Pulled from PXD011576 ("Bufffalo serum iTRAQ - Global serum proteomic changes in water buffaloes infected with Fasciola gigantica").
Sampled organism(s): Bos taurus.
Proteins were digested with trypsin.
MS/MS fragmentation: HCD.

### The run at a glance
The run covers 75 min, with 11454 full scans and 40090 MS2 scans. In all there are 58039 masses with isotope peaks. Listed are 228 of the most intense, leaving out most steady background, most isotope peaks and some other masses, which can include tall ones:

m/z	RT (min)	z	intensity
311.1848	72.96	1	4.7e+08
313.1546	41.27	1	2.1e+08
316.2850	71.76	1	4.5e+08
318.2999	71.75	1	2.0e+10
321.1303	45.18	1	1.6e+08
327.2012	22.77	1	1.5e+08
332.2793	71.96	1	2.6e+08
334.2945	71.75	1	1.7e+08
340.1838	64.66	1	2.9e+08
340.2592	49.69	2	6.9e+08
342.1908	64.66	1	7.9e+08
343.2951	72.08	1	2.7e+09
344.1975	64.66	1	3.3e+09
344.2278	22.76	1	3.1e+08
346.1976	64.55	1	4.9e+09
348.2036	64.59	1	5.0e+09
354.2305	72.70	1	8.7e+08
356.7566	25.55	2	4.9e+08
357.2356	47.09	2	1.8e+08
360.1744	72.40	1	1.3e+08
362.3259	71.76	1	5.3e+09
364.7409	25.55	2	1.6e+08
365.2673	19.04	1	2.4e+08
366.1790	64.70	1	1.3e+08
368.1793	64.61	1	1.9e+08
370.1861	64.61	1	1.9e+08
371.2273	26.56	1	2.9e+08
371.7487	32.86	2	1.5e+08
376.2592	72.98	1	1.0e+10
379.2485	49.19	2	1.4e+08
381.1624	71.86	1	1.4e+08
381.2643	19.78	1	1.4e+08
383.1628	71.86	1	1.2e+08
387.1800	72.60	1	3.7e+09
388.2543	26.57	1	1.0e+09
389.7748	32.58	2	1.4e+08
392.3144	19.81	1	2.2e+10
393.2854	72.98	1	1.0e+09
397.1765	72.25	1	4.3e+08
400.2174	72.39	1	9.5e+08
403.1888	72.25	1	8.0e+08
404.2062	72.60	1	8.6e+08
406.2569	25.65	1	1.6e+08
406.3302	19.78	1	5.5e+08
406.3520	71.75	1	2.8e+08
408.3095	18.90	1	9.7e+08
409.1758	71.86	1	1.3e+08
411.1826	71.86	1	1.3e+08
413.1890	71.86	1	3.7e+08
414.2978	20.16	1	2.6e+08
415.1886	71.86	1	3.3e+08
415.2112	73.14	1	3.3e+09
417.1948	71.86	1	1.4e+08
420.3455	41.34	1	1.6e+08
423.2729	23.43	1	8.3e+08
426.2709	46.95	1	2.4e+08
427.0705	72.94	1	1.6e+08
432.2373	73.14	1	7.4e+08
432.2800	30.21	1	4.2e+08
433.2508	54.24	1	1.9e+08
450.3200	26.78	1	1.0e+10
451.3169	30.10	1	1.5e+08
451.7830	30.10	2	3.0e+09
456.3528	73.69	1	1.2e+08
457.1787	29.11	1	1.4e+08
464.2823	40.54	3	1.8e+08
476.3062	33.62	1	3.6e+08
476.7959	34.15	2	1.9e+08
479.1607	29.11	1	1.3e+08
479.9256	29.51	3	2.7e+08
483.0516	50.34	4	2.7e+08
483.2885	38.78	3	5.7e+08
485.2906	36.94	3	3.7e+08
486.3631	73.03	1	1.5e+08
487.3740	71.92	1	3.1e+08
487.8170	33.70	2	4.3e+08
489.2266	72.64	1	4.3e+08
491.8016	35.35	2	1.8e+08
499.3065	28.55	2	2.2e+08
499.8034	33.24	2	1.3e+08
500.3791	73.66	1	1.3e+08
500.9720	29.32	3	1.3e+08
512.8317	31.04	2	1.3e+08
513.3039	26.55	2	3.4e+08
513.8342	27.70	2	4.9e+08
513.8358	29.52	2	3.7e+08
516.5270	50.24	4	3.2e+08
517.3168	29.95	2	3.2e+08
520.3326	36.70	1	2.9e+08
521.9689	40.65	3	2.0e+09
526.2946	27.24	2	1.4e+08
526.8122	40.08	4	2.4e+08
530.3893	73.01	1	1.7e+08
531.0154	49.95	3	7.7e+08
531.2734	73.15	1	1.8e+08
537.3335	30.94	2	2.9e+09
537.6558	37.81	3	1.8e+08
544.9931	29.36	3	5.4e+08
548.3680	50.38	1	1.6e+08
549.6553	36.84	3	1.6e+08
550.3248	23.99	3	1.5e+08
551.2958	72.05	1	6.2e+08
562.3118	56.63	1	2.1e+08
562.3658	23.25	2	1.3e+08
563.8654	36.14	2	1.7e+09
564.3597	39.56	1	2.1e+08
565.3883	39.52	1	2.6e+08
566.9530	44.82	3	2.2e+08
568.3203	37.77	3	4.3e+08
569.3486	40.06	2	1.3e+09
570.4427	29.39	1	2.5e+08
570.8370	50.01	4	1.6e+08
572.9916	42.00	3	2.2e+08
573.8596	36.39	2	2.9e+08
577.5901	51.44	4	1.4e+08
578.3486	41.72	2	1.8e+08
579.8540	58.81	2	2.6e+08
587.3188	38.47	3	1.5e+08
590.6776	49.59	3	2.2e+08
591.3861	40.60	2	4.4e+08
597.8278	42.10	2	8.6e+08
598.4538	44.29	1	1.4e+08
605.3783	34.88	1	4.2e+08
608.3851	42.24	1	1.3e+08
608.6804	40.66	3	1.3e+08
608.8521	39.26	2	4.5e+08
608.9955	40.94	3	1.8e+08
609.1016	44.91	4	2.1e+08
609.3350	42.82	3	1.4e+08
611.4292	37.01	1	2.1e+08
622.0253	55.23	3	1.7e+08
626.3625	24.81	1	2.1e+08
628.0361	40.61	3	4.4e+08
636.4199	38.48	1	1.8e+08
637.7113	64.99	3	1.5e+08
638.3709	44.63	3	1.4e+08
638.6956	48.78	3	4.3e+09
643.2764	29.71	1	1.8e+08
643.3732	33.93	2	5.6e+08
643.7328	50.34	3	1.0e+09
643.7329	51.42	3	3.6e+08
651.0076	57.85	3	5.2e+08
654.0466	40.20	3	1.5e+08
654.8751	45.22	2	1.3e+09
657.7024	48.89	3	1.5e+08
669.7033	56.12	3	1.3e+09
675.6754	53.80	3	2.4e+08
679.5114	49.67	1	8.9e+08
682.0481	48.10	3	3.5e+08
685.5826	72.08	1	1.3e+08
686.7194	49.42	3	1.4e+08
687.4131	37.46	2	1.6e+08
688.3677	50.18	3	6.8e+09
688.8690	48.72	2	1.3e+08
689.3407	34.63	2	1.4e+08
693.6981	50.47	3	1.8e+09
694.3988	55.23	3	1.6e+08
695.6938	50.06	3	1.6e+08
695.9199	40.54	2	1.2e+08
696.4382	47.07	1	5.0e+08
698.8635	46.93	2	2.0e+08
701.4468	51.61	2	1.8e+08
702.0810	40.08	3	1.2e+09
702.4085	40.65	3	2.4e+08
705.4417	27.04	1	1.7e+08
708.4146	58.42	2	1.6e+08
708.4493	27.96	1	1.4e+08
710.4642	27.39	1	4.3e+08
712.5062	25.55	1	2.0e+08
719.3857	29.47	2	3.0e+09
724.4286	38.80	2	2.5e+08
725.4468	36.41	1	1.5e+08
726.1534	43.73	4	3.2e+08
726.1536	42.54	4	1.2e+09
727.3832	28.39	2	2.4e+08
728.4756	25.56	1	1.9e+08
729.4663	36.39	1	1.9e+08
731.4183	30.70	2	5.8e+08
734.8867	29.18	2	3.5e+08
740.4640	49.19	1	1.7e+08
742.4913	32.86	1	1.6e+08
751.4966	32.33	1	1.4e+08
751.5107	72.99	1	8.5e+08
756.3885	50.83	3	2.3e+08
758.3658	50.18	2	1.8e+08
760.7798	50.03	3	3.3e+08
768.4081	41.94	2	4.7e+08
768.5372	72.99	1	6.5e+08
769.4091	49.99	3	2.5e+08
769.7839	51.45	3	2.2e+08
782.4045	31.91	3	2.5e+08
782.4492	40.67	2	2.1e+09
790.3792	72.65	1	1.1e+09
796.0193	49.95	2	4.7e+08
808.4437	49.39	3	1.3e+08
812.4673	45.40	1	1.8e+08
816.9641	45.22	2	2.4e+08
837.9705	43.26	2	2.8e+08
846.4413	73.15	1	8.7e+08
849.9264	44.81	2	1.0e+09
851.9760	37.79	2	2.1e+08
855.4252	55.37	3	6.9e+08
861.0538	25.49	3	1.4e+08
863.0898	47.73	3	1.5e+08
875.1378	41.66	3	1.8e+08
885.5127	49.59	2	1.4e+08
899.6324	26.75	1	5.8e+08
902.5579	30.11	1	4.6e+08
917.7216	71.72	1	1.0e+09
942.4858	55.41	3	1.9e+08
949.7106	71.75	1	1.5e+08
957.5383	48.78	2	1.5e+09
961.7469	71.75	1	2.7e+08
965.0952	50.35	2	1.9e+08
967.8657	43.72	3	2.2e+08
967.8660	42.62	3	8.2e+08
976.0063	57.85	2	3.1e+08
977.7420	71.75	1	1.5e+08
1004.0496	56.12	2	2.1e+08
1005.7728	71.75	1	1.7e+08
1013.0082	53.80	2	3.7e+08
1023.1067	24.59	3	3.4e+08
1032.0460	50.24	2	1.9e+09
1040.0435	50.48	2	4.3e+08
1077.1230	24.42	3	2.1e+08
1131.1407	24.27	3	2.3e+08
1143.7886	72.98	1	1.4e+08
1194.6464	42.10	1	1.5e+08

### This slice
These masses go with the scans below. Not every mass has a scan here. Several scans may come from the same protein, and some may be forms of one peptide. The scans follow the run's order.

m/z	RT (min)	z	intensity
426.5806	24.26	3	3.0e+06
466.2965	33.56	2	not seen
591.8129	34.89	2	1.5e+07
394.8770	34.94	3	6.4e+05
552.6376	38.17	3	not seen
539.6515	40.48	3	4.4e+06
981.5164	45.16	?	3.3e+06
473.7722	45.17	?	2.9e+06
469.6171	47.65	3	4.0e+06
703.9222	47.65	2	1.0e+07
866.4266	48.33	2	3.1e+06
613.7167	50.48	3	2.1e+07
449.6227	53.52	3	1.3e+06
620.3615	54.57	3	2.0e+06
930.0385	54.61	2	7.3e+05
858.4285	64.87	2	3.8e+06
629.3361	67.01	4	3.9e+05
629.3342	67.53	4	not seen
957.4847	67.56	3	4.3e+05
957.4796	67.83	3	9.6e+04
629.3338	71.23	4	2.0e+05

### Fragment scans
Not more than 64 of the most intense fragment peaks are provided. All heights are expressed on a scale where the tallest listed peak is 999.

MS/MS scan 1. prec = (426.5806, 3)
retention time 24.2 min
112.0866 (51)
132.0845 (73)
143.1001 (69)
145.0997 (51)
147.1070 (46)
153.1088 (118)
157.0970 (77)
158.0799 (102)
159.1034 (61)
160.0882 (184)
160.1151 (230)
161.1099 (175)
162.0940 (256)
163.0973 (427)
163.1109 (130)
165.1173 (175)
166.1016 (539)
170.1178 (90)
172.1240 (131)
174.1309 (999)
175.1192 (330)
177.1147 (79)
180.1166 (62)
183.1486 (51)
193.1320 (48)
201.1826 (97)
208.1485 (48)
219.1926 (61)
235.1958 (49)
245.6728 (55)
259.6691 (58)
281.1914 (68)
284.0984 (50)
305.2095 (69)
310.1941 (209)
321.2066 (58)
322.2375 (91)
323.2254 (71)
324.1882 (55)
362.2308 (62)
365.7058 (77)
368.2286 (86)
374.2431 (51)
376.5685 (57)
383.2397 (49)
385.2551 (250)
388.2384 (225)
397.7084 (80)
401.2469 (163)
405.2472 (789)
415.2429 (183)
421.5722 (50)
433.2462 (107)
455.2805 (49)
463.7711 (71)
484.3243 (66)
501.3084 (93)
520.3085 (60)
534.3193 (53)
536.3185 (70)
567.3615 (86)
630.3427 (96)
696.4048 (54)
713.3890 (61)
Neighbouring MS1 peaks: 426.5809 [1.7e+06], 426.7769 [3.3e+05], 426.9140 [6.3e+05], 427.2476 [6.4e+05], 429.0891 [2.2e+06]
Peptide call: [iTRAQ8plex]-GREM[Oxidation]VPLR - 90%
Fragment annotation:
| m/z | ion |
|---|---|
| 405.2472 | precursor-CH4SO+++ |
| 175.1192 | y1+ |
| 385.2551 | y3+ |
| 630.3427 | b3-NH3+ |
| 501.3084 | b2-NH3+ |
| 368.2286 | y3-NH3+ |
| 567.3615 | y5-CH4SO+ |
| 397.7084 | b4++ |
| 305.2095 | cleaved tag |
| 484.3243 | y4+ |
| 362.2308 | b1+ |
| 259.6691 | b2++ |
| 324.1882 | b3++ |
| 696.4048 | y6-CH4SO+ |
| 112.0866 | immonium R-NH3 |
| 193.1320 | y3++ |

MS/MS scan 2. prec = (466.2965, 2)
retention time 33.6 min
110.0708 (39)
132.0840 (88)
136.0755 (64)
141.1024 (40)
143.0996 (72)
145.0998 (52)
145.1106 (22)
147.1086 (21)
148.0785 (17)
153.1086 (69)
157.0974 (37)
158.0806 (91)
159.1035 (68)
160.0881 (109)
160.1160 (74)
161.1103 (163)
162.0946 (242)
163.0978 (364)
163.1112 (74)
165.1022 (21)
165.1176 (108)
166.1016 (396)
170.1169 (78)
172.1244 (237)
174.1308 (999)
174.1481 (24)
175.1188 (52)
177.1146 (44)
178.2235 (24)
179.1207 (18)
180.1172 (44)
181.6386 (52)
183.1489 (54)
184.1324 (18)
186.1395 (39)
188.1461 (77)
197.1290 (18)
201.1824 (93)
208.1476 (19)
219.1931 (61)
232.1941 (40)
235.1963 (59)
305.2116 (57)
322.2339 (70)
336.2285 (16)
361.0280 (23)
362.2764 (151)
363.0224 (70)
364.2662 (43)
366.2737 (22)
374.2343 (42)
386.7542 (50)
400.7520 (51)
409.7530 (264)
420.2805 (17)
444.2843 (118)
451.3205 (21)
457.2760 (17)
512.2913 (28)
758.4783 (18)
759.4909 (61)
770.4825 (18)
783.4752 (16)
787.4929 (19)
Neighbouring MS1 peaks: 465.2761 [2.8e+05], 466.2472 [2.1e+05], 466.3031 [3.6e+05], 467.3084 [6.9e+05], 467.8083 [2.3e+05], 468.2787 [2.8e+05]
Peptide call: unknown

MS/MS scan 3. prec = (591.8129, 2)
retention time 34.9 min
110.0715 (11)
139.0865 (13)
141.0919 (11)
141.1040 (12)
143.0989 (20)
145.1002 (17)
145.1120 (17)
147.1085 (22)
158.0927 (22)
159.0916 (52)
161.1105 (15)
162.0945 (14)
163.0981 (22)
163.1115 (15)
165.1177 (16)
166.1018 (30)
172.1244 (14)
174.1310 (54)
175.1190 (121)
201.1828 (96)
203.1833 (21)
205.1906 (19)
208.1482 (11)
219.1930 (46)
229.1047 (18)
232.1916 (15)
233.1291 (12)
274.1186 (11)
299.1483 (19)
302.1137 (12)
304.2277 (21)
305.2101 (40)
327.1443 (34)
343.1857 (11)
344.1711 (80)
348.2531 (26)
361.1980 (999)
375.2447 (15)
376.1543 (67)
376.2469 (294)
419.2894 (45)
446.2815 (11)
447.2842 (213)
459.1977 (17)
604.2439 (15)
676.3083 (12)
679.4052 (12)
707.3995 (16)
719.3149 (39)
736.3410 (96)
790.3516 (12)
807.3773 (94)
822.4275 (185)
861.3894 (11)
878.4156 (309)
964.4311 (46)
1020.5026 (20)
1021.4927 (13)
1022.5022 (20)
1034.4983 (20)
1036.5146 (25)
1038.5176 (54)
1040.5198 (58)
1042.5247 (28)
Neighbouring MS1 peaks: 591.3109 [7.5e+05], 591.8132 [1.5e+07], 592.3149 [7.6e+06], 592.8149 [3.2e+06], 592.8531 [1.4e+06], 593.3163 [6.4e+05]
Peptide call: [iTRAQ8plex]-AAPYDWR - 95%
Fragment annotation:
| m/z | ion |
|---|---|
| 361.1980 | y2+ |
| 376.2469 | b1+ |
| 447.2842 | b2+ |
| 822.4275 | b5+ |
| 175.1190 | y1+ |
| 736.3410 | y5+ |
| 807.3773 | y6+ |
| 344.1711 | y2-NH3+ |
| 159.0916 | immonium W |
| 419.2894 | a2+ |
| 305.2101 | cleaved tag |
| 719.3149 | y5-NH3+ |
| 348.2531 | a1+ |
| 158.0927 | y1-NH3+ |
| 459.1977 | y3-NH3+ |
| 707.3995 | b4+ |
| 679.4052 | a4+ |
| 790.3516 | y6-NH3+ |
| 302.1137 | DW internal |
| 274.1186 | DW-CO internal |
| 343.1857 | y2-H2O+ |

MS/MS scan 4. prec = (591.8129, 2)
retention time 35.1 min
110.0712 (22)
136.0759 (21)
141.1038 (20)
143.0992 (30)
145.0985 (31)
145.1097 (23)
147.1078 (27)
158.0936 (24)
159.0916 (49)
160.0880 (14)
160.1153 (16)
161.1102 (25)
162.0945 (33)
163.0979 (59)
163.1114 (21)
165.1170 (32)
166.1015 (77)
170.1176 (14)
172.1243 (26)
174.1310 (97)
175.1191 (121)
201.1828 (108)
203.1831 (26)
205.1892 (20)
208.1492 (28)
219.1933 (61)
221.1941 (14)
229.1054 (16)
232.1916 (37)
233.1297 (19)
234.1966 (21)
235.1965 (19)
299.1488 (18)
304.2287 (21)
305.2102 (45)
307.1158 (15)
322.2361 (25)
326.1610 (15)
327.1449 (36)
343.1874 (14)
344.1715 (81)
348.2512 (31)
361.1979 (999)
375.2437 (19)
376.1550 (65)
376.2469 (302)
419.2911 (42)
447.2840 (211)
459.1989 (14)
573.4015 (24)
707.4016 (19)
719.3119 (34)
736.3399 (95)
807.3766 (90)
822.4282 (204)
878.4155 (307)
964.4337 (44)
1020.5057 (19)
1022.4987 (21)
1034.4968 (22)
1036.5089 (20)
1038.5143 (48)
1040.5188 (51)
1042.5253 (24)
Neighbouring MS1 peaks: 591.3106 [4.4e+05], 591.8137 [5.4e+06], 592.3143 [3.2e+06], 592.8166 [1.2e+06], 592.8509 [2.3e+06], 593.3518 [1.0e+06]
Same precursor as scan 3 and at about the same time. Shared peaks include that scan's b1+, b2+, b4+, b5+, y1+, y2+, y5+ and y6+.
Peptide call: [iTRAQ8plex]-AAPYDWR - 95%
Fragment annotation:
| m/z | ion |
|---|---|
| 361.1979 | y2+ |
| 376.2469 | b1+ |
| 447.2840 | b2+ |
| 822.4282 | b5+ |
| 175.1191 | y1+ |
| 736.3399 | y5+ |
| 807.3766 | y6+ |
| 344.1715 | y2-NH3+ |
| 159.0916 | immonium W |
| 305.2102 | cleaved tag |
| 419.2911 | a2+ |
| 719.3119 | y5-NH3+ |
| 348.2512 | a1+ |
| 158.0936 | y1-NH3+ |
| 136.0759 | immonium Y |
| 707.4016 | b4+ |
| 459.1989 | y3-NH3+ |
| 343.1874 | y2-H2O+ |

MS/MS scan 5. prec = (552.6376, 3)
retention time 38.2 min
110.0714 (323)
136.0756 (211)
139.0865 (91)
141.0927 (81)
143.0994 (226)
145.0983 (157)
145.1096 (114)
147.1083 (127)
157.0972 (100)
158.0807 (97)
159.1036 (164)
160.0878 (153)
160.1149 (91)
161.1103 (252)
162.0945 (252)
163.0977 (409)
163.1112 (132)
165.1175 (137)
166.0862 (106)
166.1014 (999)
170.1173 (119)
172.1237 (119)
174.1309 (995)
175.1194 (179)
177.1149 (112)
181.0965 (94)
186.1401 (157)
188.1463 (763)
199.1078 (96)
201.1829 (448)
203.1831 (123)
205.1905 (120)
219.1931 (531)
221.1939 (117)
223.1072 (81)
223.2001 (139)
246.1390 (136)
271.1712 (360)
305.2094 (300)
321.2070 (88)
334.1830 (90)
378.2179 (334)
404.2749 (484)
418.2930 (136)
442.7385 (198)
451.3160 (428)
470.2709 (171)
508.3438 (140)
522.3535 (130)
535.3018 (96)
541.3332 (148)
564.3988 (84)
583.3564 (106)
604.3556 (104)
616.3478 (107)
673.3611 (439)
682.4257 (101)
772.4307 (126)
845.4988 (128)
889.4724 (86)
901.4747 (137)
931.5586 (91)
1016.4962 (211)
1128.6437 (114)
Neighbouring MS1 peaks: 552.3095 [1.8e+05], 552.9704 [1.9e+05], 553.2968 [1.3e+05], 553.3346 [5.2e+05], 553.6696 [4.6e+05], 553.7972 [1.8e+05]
Peptide call: [iTRAQ8plex]-VHVDEVGGE[Methyl]ALGR - 80%
Fragment annotation:
| m/z | ion |
|---|---|
| 404.2749 | b1+ |
| 673.3611 | y7+ |
| 271.1712 | b2++ |
| 378.2179 | b4++ |
| 110.0714 | immonium H |
| 305.2094 | cleaved tag |
| 1016.4962 | y10+ |
| 442.7385 | b5++ |
| 175.1194 | y1+ |
| 541.3332 | b2+ |
| 901.4747 | y9+ |
| 772.4307 | y8+ |
| 616.3478 | y6+ |

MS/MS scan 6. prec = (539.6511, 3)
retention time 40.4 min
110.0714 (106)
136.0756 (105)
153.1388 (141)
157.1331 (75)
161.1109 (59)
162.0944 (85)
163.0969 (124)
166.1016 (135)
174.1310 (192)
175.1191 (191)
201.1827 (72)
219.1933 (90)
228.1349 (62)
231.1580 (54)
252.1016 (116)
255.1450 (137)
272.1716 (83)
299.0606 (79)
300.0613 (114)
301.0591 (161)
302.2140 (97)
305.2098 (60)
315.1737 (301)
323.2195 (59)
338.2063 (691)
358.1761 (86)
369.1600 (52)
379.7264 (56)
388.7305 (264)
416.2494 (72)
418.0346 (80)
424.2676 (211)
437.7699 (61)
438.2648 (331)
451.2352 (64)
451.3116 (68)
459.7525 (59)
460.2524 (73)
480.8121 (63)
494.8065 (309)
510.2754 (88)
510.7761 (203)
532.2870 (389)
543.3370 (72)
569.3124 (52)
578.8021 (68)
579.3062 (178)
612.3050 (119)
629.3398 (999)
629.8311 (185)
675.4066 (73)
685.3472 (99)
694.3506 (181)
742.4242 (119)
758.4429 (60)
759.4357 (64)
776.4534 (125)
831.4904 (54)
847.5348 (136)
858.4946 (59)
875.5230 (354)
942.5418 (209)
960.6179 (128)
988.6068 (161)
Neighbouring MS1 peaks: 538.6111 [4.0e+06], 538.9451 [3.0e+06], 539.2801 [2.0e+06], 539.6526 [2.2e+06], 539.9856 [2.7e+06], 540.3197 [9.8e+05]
Peptide call: unassigned

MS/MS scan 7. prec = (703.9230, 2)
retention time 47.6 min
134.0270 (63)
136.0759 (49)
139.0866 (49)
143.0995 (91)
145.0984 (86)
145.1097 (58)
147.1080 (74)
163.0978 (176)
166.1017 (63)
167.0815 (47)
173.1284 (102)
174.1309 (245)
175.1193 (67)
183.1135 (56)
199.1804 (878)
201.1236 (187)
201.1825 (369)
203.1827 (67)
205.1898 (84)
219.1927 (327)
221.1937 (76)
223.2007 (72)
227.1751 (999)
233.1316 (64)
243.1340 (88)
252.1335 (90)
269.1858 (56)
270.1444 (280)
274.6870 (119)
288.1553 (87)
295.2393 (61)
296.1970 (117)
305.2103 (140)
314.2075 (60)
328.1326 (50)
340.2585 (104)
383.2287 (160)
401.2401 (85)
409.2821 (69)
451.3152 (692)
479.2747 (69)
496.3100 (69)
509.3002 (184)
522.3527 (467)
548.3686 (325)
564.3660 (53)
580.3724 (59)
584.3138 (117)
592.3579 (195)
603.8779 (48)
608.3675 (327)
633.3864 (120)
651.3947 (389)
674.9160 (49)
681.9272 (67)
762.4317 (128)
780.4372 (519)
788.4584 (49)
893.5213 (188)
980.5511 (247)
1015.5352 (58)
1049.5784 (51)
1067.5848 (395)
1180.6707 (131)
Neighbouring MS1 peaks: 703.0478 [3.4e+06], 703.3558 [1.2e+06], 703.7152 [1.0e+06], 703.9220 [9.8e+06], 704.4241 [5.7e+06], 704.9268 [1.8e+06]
Peptide call: LLLSSLEEAK[iTRAQ8plex] - 99%
Fragment annotation:
| m/z | ion |
|---|---|
| 227.1751 | b2+ |
| 199.1804 | a2+ |
| 451.3152 | y1+ |
| 780.4372 | y4+ |
| 522.3527 | y2+ |
| 1067.5848 | y7+ |
| 651.3947 | y3+ |
| 270.1444 | LSS-H2O internal |
| 980.5511 | y6+ |
| 893.5213 | y5+ |
| 201.1236 | LS internal |
| 305.2103 | cleaved tag |
| 1180.6707 | y8+ |
| 762.4317 | y4-H2O+ |
| 633.3864 | y3-H2O+ |
| 296.1970 | LLS-H2O internal |
| 340.2585 | b3+ |
| 173.1284 | LS-CO internal |
| 243.1340 | LE internal |
| 288.1553 | LSS internal |
| 401.2401 | LLSS internal |
| 409.2821 | b4-H2O+ |
| 496.3100 | b5-H2O+ |
| 314.2075 | LLS internal |
| 183.1135 | LS-H2O internal |
| 1049.5784 | y7-H2O+ |

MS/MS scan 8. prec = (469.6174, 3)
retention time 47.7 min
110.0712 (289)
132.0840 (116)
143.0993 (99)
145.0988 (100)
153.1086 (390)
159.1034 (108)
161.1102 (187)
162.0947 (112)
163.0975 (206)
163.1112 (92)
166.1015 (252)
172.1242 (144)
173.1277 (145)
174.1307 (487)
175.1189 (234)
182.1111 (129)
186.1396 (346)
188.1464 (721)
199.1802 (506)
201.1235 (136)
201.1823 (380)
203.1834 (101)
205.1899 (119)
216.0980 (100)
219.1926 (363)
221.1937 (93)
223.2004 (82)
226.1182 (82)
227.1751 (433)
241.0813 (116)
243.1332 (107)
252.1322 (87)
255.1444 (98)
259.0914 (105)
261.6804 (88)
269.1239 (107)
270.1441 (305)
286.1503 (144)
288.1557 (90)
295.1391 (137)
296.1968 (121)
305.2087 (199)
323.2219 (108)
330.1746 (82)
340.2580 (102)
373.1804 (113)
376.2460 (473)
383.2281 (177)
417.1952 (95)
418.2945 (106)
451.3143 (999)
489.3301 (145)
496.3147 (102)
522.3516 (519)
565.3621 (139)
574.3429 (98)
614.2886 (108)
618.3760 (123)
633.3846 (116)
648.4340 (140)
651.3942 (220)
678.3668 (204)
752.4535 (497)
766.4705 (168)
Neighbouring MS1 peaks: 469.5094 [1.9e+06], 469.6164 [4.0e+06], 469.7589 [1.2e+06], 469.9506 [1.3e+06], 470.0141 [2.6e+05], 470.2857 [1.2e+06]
Same neutral mass as scan 7, in a different charge state and at about the same time. Recurring here: scan 7's b2+, b3+, y1+, y2+ and y3+.
Peptide call: LLLSSLEEAK[iTRAQ8plex] - 99%
Fragment annotation:
| m/z | ion |
|---|---|
| 451.3143 | y1+ |
| 522.3516 | y2+ |
| 199.1802 | a2+ |
| 227.1751 | b2+ |
| 270.1441 | LSS-H2O internal |
| 651.3942 | y3+ |
| 305.2087 | cleaved tag |
| 633.3846 | y3-H2O+ |
| 496.3147 | b5-H2O+ |
| 340.2580 | b3+ |
| 417.1952 | SSLE internal |
| 288.1557 | LSS internal |
| 261.6804 | y2++ |

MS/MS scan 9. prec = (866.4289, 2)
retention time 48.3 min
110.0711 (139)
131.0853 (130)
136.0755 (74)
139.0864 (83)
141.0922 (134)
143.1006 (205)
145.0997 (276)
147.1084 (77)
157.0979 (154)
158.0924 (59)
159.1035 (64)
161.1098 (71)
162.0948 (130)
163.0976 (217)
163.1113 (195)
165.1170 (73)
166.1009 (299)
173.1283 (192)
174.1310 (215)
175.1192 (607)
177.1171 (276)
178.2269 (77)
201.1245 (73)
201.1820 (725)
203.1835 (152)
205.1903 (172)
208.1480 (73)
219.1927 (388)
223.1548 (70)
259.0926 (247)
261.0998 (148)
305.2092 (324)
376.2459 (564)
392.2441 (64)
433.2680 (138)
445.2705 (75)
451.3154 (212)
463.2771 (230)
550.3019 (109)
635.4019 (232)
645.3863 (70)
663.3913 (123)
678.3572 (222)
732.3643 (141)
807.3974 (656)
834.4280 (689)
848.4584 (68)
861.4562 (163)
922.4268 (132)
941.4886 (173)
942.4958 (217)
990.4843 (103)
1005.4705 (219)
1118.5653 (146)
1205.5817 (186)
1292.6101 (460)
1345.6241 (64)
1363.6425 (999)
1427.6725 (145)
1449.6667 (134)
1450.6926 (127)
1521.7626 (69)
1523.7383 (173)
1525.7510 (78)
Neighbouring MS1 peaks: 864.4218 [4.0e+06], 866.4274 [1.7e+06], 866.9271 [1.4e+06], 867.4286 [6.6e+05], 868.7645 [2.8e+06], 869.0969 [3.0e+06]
Peptide call: [iTRAQ8plex]-ASSIM[Oxidation]DELFQDR - 99%
Fragment annotation:
| m/z | ion |
|---|---|
| 834.4280 | precursor-CH4SO++ |
| 807.3974 | y6+ |
| 175.1192 | y1+ |
| 376.2459 | b1+ |
| 1292.6101 | y11-CH4SO+ |
| 305.2092 | cleaved tag |
| 635.4019 | a4+ |
| 463.2771 | b2+ |
| 678.3572 | y5+ |
| 1205.5817 | y10-CH4SO+ |
| 861.4562 | b6-CH4SO+ |
| 922.4268 | y7+ |
| 663.3913 | b4+ |
| 445.2705 | b2-H2O+ |
| 645.3863 | b4-H2O+ |
| 158.0924 | y1-NH3+ |

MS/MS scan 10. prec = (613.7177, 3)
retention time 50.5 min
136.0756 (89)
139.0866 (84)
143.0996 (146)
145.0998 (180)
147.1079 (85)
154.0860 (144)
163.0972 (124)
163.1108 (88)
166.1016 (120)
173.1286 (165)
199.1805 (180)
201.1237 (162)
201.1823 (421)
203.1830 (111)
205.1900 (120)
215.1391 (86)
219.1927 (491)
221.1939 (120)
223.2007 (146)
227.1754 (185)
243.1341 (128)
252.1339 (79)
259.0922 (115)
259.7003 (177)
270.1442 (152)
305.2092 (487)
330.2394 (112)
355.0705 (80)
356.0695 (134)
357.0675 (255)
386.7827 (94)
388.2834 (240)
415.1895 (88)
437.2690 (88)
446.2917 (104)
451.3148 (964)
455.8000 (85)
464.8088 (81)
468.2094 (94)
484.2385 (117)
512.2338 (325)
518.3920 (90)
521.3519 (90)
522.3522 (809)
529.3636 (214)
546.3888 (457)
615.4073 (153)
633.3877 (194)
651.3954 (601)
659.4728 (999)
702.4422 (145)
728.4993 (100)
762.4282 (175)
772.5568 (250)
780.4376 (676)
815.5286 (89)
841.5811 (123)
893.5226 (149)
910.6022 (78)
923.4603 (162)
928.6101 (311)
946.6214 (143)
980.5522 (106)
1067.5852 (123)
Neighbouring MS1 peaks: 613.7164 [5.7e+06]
Against scan 7, the neutral mass is about 432.30 Da heavier. Recurring here: that scan's y1+, y2+, y3+, y4+, y5+, y6+ and y7+. Shifted by that mass: scan 7's b2+ to 659.4728 (b3+ here), b3+ to 772.5568 (b4+ here).
Peptide call: K[iTRAQ8plex]LLLSSLEEAK[iTRAQ8plex] - 85%; alternatively [iTRAQ8plex]-KLLLSSLEEAK[iTRAQ8plex] - 10%
Too few site-determining ions to place the modification firmly.
Fragment annotation (top candidate):
| m/z | ion |
|---|---|
| 659.4728 | b3+ |
| 451.3148 | y1+ |
| 522.3522 | y2+ |
| 780.4376 | y4+ |
| 651.3954 | y3+ |
| 305.2092 | cleaved tag |
| 546.3888 | b2+ |
| 928.6101 | b6-H2O+ |
| 772.5568 | b4+ |
| 529.3636 | b2-NH3+ |
| 633.3877 | y3-H2O+ |
| 227.1754 | LL internal |
| 199.1805 | LL-CO internal |
| 762.4282 | y4-H2O+ |
| 173.1286 | LS-CO internal |
| 201.1237 | LS internal |
| 893.5226 | y5+ |
| 946.6214 | b6+ |
| 243.1341 | LE internal |
| 841.5811 | b5-H2O+ |
| 1067.5852 | y7+ |
| 259.0922 | EE internal |
| 330.2394 | b3++ |
| 980.5522 | y6+ |
| 386.7827 | b4++ |
| 521.3519 | b7-H2O++ |
| 518.3920 | a2+ |
| 215.1391 | LE-CO internal |
| 464.8088 | b6-H2O++ |

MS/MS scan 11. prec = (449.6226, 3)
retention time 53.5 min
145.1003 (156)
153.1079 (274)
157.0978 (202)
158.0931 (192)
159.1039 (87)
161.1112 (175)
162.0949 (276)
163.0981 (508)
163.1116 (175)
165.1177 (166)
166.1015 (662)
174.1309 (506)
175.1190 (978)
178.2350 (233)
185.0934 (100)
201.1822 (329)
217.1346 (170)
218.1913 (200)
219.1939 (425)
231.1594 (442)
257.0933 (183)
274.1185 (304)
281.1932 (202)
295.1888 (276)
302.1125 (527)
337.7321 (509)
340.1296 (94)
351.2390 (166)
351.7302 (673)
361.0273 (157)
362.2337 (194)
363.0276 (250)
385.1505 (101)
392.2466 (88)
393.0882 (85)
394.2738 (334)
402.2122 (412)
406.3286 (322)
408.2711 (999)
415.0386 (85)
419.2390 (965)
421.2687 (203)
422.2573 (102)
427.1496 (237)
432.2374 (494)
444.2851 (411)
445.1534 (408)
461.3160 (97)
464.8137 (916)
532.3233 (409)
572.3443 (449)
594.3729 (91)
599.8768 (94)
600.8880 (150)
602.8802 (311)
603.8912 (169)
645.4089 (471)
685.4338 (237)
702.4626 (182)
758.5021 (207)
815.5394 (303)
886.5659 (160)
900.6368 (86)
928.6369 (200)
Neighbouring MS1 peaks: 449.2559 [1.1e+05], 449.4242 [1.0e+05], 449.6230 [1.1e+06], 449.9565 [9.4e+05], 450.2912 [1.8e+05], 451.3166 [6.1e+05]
Peptide call: [iTRAQ8plex]-RQILLPFR - 99%
Fragment annotation:
| m/z | ion |
|---|---|
| 408.2711 | b4++ |
| 175.1190 | y1+ |
| 419.2390 | y3+ |
| 464.8137 | b5++ |
| 351.7302 | b3++ |
| 645.4089 | y5+ |
| 572.3443 | b2-NH3+ |
| 231.1594 | b1++ |
| 402.2122 | y3-NH3+ |
| 532.3233 | y4+ |
| 815.5394 | b4+ |
| 295.1888 | b2++ |
| 685.4338 | b3-NH3+ |
| 758.5021 | y6+ |
| 928.6369 | b5+ |
| 158.0931 | y1-NH3+ |
| 702.4626 | b3+ |
| 886.5659 | y7+ |
| 461.3160 | b1+ |

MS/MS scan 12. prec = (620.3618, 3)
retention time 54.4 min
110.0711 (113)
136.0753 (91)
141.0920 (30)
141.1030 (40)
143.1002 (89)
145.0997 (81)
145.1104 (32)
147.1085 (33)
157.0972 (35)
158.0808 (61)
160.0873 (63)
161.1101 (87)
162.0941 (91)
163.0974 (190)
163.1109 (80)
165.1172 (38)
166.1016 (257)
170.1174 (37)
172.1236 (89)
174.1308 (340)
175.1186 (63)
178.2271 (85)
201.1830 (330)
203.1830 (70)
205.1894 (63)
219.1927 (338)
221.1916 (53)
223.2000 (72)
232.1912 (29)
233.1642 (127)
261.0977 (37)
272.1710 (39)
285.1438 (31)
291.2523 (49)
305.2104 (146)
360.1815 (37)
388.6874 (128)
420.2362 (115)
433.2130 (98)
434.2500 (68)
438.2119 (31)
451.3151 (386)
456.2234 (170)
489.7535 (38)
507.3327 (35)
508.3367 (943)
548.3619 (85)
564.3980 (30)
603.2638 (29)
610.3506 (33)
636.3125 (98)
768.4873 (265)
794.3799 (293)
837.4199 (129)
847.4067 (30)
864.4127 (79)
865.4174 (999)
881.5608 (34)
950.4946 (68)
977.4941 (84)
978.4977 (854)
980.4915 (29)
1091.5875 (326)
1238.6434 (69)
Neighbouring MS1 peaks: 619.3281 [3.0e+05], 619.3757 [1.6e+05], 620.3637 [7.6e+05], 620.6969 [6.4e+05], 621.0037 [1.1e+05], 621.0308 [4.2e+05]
Peptide call: [iTRAQ8plex]-DTDTGALLFIGK[iTRAQ8plex] - 99%
Fragment annotation:
| m/z | ion |
|---|---|
| 865.4174 | b6+ |
| 508.3367 | y2+ |
| 978.4977 | b7+ |
| 451.3151 | y1+ |
| 1091.5875 | b8+ |
| 794.3799 | b5+ |
| 768.4873 | y4+ |
| 305.2104 | cleaved tag |
| 837.4199 | a6+ |
| 420.2362 | b1+ |
| 636.3125 | b3+ |
| 1238.6434 | b9+ |
| 881.5608 | y5+ |
| 847.4067 | b6-H2O+ |

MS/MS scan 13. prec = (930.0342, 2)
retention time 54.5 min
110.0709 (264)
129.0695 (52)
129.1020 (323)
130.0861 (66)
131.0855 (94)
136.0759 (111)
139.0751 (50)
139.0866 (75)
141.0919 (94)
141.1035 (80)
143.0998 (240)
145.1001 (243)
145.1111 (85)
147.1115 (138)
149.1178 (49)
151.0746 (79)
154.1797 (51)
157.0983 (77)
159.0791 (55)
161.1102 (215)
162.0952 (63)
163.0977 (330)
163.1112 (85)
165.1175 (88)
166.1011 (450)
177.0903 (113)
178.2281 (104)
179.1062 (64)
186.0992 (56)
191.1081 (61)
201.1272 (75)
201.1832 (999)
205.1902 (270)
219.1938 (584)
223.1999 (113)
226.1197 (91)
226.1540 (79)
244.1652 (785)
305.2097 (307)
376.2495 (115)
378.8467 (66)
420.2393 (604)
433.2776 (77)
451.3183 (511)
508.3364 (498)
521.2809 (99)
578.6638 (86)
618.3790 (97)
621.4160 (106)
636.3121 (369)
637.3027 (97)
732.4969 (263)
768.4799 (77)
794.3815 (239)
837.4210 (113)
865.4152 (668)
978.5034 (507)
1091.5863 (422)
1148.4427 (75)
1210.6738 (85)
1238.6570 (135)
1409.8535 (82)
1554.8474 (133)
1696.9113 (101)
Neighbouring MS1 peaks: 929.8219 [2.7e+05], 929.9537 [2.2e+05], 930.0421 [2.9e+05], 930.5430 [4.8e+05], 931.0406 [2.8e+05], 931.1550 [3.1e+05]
The same neutral mass as scan 12, at another charge and at about the same time. Recurring here: scan 12's b5+, b6+, b7+, b8+, b9+, y1+, y2+ and y4+.
Peptide call: [iTRAQ8plex]-DTDTGALLFIGK[iTRAQ8plex] - 99%
Fragment annotation:
| m/z | ion |
|---|---|
| 865.4152 | b6+ |
| 420.2393 | b1+ |
| 451.3183 | y1+ |
| 978.5034 | b7+ |
| 508.3364 | y2+ |
| 1091.5863 | b8+ |
| 636.3121 | b3+ |
| 305.2097 | cleaved tag |
| 794.3815 | b5+ |
| 1238.6570 | b9+ |
| 837.4210 | a6+ |
| 621.4160 | y3+ |
| 521.2809 | b2+ |
| 768.4799 | y4+ |

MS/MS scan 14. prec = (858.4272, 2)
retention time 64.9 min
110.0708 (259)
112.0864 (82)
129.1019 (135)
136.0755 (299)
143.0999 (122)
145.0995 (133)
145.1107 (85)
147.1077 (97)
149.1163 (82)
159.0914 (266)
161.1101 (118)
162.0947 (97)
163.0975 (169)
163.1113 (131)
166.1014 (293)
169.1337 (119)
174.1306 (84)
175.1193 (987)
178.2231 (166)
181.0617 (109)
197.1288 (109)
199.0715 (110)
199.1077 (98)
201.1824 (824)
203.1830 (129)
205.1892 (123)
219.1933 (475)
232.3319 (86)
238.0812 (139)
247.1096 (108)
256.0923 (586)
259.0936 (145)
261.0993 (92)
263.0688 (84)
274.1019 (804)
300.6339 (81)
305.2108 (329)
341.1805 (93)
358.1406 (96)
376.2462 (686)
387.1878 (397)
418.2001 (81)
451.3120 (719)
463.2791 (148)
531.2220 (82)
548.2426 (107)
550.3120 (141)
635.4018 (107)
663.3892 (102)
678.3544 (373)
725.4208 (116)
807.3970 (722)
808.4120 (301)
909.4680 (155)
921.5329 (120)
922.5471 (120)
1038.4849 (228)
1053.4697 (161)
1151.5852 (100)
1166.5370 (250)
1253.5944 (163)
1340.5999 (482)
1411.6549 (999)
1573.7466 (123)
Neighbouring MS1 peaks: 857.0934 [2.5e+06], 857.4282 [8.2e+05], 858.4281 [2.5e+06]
Against scan 9, the neutral mass is about 16.00 Da lighter. Shared peaks include scan 9's b1+, b2+, b4+, y1+, y5+ and y6+.
Peptide call: [iTRAQ8plex]-ASSIMDELFQDR - 99%
Fragment annotation:
| m/z | ion |
|---|---|
| 175.1193 | y1+ |
| 807.3970 | y6+ |
| 376.2462 | b1+ |
| 1340.5999 | y11+ |
| 678.3544 | y5+ |
| 305.2108 | cleaved tag |
| 1166.5370 | y9+ |
| 1253.5944 | y10+ |
| 1053.4697 | y8+ |
| 909.4680 | b6+ |
| 463.2791 | b2+ |
| 550.3120 | b3+ |
| 548.2426 | y4-NH3+ |
| 635.4018 | a4+ |
| 663.3892 | b4+ |
| 1151.5852 | b8+ |
| 112.0864 | immonium R-NH3 |
| 418.2001 | y3+ |

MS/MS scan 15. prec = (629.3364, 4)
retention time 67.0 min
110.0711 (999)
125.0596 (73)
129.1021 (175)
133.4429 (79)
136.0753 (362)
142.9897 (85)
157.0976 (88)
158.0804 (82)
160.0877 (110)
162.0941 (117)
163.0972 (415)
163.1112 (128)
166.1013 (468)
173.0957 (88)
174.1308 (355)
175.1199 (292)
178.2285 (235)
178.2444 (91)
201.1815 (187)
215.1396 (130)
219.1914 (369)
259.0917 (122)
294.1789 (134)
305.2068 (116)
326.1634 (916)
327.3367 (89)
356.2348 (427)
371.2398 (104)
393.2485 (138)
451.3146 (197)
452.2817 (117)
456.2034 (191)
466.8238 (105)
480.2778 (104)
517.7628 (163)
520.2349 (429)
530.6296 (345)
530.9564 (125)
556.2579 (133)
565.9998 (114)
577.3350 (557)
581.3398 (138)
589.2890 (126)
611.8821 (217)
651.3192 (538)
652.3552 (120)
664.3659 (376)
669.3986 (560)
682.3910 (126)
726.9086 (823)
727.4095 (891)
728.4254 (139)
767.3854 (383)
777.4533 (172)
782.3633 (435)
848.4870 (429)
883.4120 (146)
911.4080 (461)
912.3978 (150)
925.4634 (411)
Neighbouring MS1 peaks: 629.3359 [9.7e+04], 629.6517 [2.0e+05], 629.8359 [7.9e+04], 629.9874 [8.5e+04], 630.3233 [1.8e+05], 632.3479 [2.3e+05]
Peptide call: [iTRAQ8plex]-FEADTGHN[Deamidated]DVALLDLARPVR - 85%
Fragment annotation:
| m/z | ion |
|---|---|
| 110.0711 | immonium H |
| 727.4095 | y13++ 13C |
| 726.9086 | y13++ |
| 669.3986 | y12++ |
| 356.2348 | y6++ |
| 925.4634 | b6+ |
| 767.3854 | b4+ |
| 530.6296 | y14+++ |
| 175.1199 | y1+ |
| 611.8821 | y11++ |
| 652.3552 | b3+ |
| 452.2817 | b1+ |
| 371.2398 | y3+ |

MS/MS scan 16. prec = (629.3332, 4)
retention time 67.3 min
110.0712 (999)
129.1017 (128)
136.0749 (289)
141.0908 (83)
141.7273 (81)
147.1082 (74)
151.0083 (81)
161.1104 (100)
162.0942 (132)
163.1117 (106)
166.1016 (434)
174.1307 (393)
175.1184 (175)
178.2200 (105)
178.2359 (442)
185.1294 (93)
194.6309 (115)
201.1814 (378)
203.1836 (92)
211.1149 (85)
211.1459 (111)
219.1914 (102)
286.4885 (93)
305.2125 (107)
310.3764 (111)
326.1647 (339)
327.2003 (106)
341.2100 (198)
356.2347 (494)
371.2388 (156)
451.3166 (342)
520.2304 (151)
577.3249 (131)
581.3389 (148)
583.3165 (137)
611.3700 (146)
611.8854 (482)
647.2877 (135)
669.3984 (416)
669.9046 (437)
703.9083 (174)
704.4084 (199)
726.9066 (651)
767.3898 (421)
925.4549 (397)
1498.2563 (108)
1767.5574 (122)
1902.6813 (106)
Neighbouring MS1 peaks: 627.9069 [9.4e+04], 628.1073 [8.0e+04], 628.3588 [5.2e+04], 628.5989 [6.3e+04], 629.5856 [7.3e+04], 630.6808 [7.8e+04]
The same precursor as scan 15 and at about the same time. Recurring here: scan 15's b4+, b6+, y1+, y3+, y6++, y11++, y12++ and y13++.
Peptide call: [iTRAQ8plex]-FEADTGHN[Deamidated]DVALLDLARPVR - 90%
Fragment annotation:
| m/z | ion |
|---|---|
| 110.0712 | immonium H |
| 726.9066 | y13++ |
| 356.2347 | y6++ |
| 611.8854 | y11++ |
| 669.9046 | y12++ 13C |
| 767.3898 | b4+ |
| 669.3984 | y12++ |
| 925.4549 | b6+ |
| 175.1184 | y1+ |
| 371.2388 | y3+ |
| 583.3165 | y16+++ |
| 305.2125 | cleaved tag |

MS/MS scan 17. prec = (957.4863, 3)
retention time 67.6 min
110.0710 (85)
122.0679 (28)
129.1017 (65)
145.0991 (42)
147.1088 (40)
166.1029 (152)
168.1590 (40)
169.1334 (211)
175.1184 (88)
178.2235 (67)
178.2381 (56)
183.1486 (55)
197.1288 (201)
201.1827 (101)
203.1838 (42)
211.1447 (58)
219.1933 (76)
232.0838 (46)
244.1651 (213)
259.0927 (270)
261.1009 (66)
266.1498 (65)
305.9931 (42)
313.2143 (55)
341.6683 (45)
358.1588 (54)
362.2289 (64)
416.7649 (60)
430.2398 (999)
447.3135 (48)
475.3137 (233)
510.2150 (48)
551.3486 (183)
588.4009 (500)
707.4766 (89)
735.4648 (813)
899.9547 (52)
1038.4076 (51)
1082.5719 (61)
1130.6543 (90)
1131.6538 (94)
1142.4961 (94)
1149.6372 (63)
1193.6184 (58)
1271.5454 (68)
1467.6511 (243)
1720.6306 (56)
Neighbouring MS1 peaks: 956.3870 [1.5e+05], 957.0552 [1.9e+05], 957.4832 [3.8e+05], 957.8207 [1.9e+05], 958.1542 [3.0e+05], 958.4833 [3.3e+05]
Peptide call: [+304.2054]-GLLFPVC[+58.0055]TPLPVEGELC[+58.0055]HDPASR - 90%
Fragment annotation:
| m/z | ion |
|---|---|
| 430.2398 | y4+ |
| 735.4648 | b4+ |
| 588.4009 | b3+ |
| 1467.6511 | y13+ |
| 475.3137 | b2+ |
| 169.1334 | PV-CO internal |
| 197.1288 | PV internal |
| 1142.4961 | y10+ |
| 707.4766 | a4+ |
| 175.1184 | y1+ |
| 110.0710 | immonium H |
| 1271.5454 | y11+ |
| 362.2289 | b1+ |
| 211.1447 | PL internal |
| 183.1486 | PL-CO internal |
| 341.6683 | y6++ |

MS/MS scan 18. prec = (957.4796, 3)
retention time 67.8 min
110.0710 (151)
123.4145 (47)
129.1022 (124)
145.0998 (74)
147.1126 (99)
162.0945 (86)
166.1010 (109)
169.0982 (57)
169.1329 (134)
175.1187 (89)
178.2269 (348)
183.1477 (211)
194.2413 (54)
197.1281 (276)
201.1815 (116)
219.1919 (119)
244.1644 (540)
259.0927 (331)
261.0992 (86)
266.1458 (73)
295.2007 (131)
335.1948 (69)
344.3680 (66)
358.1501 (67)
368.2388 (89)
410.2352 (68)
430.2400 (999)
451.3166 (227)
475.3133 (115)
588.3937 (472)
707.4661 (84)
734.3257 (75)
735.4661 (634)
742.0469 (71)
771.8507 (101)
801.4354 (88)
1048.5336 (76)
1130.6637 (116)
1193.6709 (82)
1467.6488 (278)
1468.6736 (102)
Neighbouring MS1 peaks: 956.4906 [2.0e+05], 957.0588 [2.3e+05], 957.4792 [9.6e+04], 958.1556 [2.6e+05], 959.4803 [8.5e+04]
The same precursor as scan 17 and at about the same time. Recurring here: that scan's b2+, b3+, b4+, y1+, y4+ and y13+.
Peptide call: [+304.2054]-GLLFPVC[+58.0055]TPLPVEGELC[+58.0055]HDPASR - 80%
Fragment annotation:
| m/z | ion |
|---|---|
| 430.2400 | y4+ |
| 735.4661 | b4+ |
| 588.3937 | b3+ |
| 1467.6488 | y13+ |
| 197.1281 | PV internal |
| 110.0710 | immonium H |
| 169.1329 | PV-CO internal |
| 475.3133 | b2+ |
| 175.1187 | y1+ |
| 734.3257 | y13++ |
| 169.0982 | PA internal |

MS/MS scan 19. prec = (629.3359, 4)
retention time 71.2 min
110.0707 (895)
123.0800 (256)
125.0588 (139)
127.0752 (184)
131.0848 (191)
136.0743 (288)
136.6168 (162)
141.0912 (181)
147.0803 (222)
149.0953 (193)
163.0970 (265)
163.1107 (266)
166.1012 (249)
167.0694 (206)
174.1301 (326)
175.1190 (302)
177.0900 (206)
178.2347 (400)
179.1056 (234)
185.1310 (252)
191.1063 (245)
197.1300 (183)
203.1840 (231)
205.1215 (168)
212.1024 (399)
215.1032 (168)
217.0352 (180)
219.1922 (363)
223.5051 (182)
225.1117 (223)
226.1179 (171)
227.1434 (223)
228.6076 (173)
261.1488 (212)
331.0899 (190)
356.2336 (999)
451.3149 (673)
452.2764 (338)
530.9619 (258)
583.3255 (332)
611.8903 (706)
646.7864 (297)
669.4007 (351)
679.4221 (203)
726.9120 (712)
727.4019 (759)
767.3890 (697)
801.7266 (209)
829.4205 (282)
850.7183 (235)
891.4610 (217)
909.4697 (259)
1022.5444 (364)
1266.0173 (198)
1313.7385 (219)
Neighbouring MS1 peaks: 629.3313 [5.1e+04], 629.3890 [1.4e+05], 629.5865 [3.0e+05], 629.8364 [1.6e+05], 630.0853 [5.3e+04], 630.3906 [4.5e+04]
Same precursor as scan 15, but 4 min later. The peaks in common include that scan's b1+, b4+, y1+, y6++, y11++, y12++ and y13++.
Peptide call: [iTRAQ8plex]-FEADTGHN[Deamidated]DVALLDLARPVR - 90%
Fragment annotation:
| m/z | ion |
|---|---|
| 356.2336 | y6++ |
| 110.0707 | immonium H |
| 726.9120 | y13++ |
| 611.8903 | y11++ |
| 767.3890 | b4+ |
| 669.4007 | y12++ |
| 452.2764 | b1+ |
| 583.3255 | y16+++ |
| 175.1190 | y1+ |
| 646.7864 | b9++ |

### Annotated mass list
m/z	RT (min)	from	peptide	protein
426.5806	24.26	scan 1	[iTRAQ8plex]-GREM[Oxidation]VPLR	PROZ
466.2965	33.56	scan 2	unknown	-
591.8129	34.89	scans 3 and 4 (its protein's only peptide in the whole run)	[iTRAQ8plex]-AAPYDWR	LCAT (rests on one peptide)
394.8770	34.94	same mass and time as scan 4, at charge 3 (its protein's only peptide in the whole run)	[iTRAQ8plex]-AAPYDWR	LCAT (rests on one peptide)
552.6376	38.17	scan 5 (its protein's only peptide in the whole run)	[iTRAQ8plex]-VHVDEVGGE[Methyl]ALGR (uncertain)	HBB (or a close relative), if the peptide is right (rests on one peptide)
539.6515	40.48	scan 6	unknown	-
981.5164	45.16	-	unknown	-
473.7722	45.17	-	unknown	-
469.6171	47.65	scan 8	LLLSSLEEAK[iTRAQ8plex]	CLU
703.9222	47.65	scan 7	LLLSSLEEAK[iTRAQ8plex]	CLU
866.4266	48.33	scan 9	[iTRAQ8plex]-ASSIM[Oxidation]DELFQDR	CLU
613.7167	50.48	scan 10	K[iTRAQ8plex]LLLSSLEEAK[iTRAQ8plex] (site uncertain)	CLU
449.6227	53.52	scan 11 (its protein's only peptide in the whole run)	[iTRAQ8plex]-RQILLPFR	OGDH (rests on one peptide)
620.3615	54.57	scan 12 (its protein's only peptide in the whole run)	[iTRAQ8plex]-DTDTGALLFIGK[iTRAQ8plex]	SERPINF1 (rests on one peptide)
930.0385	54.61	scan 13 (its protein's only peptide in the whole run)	[iTRAQ8plex]-DTDTGALLFIGK[iTRAQ8plex]	SERPINF1 (rests on one peptide)
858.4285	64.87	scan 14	[iTRAQ8plex]-ASSIMDELFQDR	CLU
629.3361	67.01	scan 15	[iTRAQ8plex]-FEADTGHN[Deamidated]DVALLDLARPVR	PROZ
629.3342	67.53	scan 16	[iTRAQ8plex]-FEADTGHN[Deamidated]DVALLDLARPVR	PROZ
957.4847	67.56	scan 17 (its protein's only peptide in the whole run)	[+304.2054]-GLLFPVC[+58.0055]TPLPVEGELC[+58.0055]HDPASR	DKK3 (rests on one peptide)
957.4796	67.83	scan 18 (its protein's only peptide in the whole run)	[+304.2054]-GLLFPVC[+58.0055]TPLPVEGELC[+58.0055]HDPASR (uncertain)	DKK3, if the peptide is right (rests on one peptide)
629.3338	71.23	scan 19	[iTRAQ8plex]-FEADTGHN[Deamidated]DVALLDLARPVR	PROZ

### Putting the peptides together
- Scans 1, 15, 16 and 19: 2 peptides of Vitamin K-dependent protein Z (PROZ, P00744, Bos taurus). These scans cover residues 213-232 and 266-273 of its 396 residues.
- Scans 7, 8, 9, 10 and 14: 3 peptides of Clusterin (CLU, P17697, Bos taurus). These scans cover residues 62-72 and 177-188 of its 439 residues.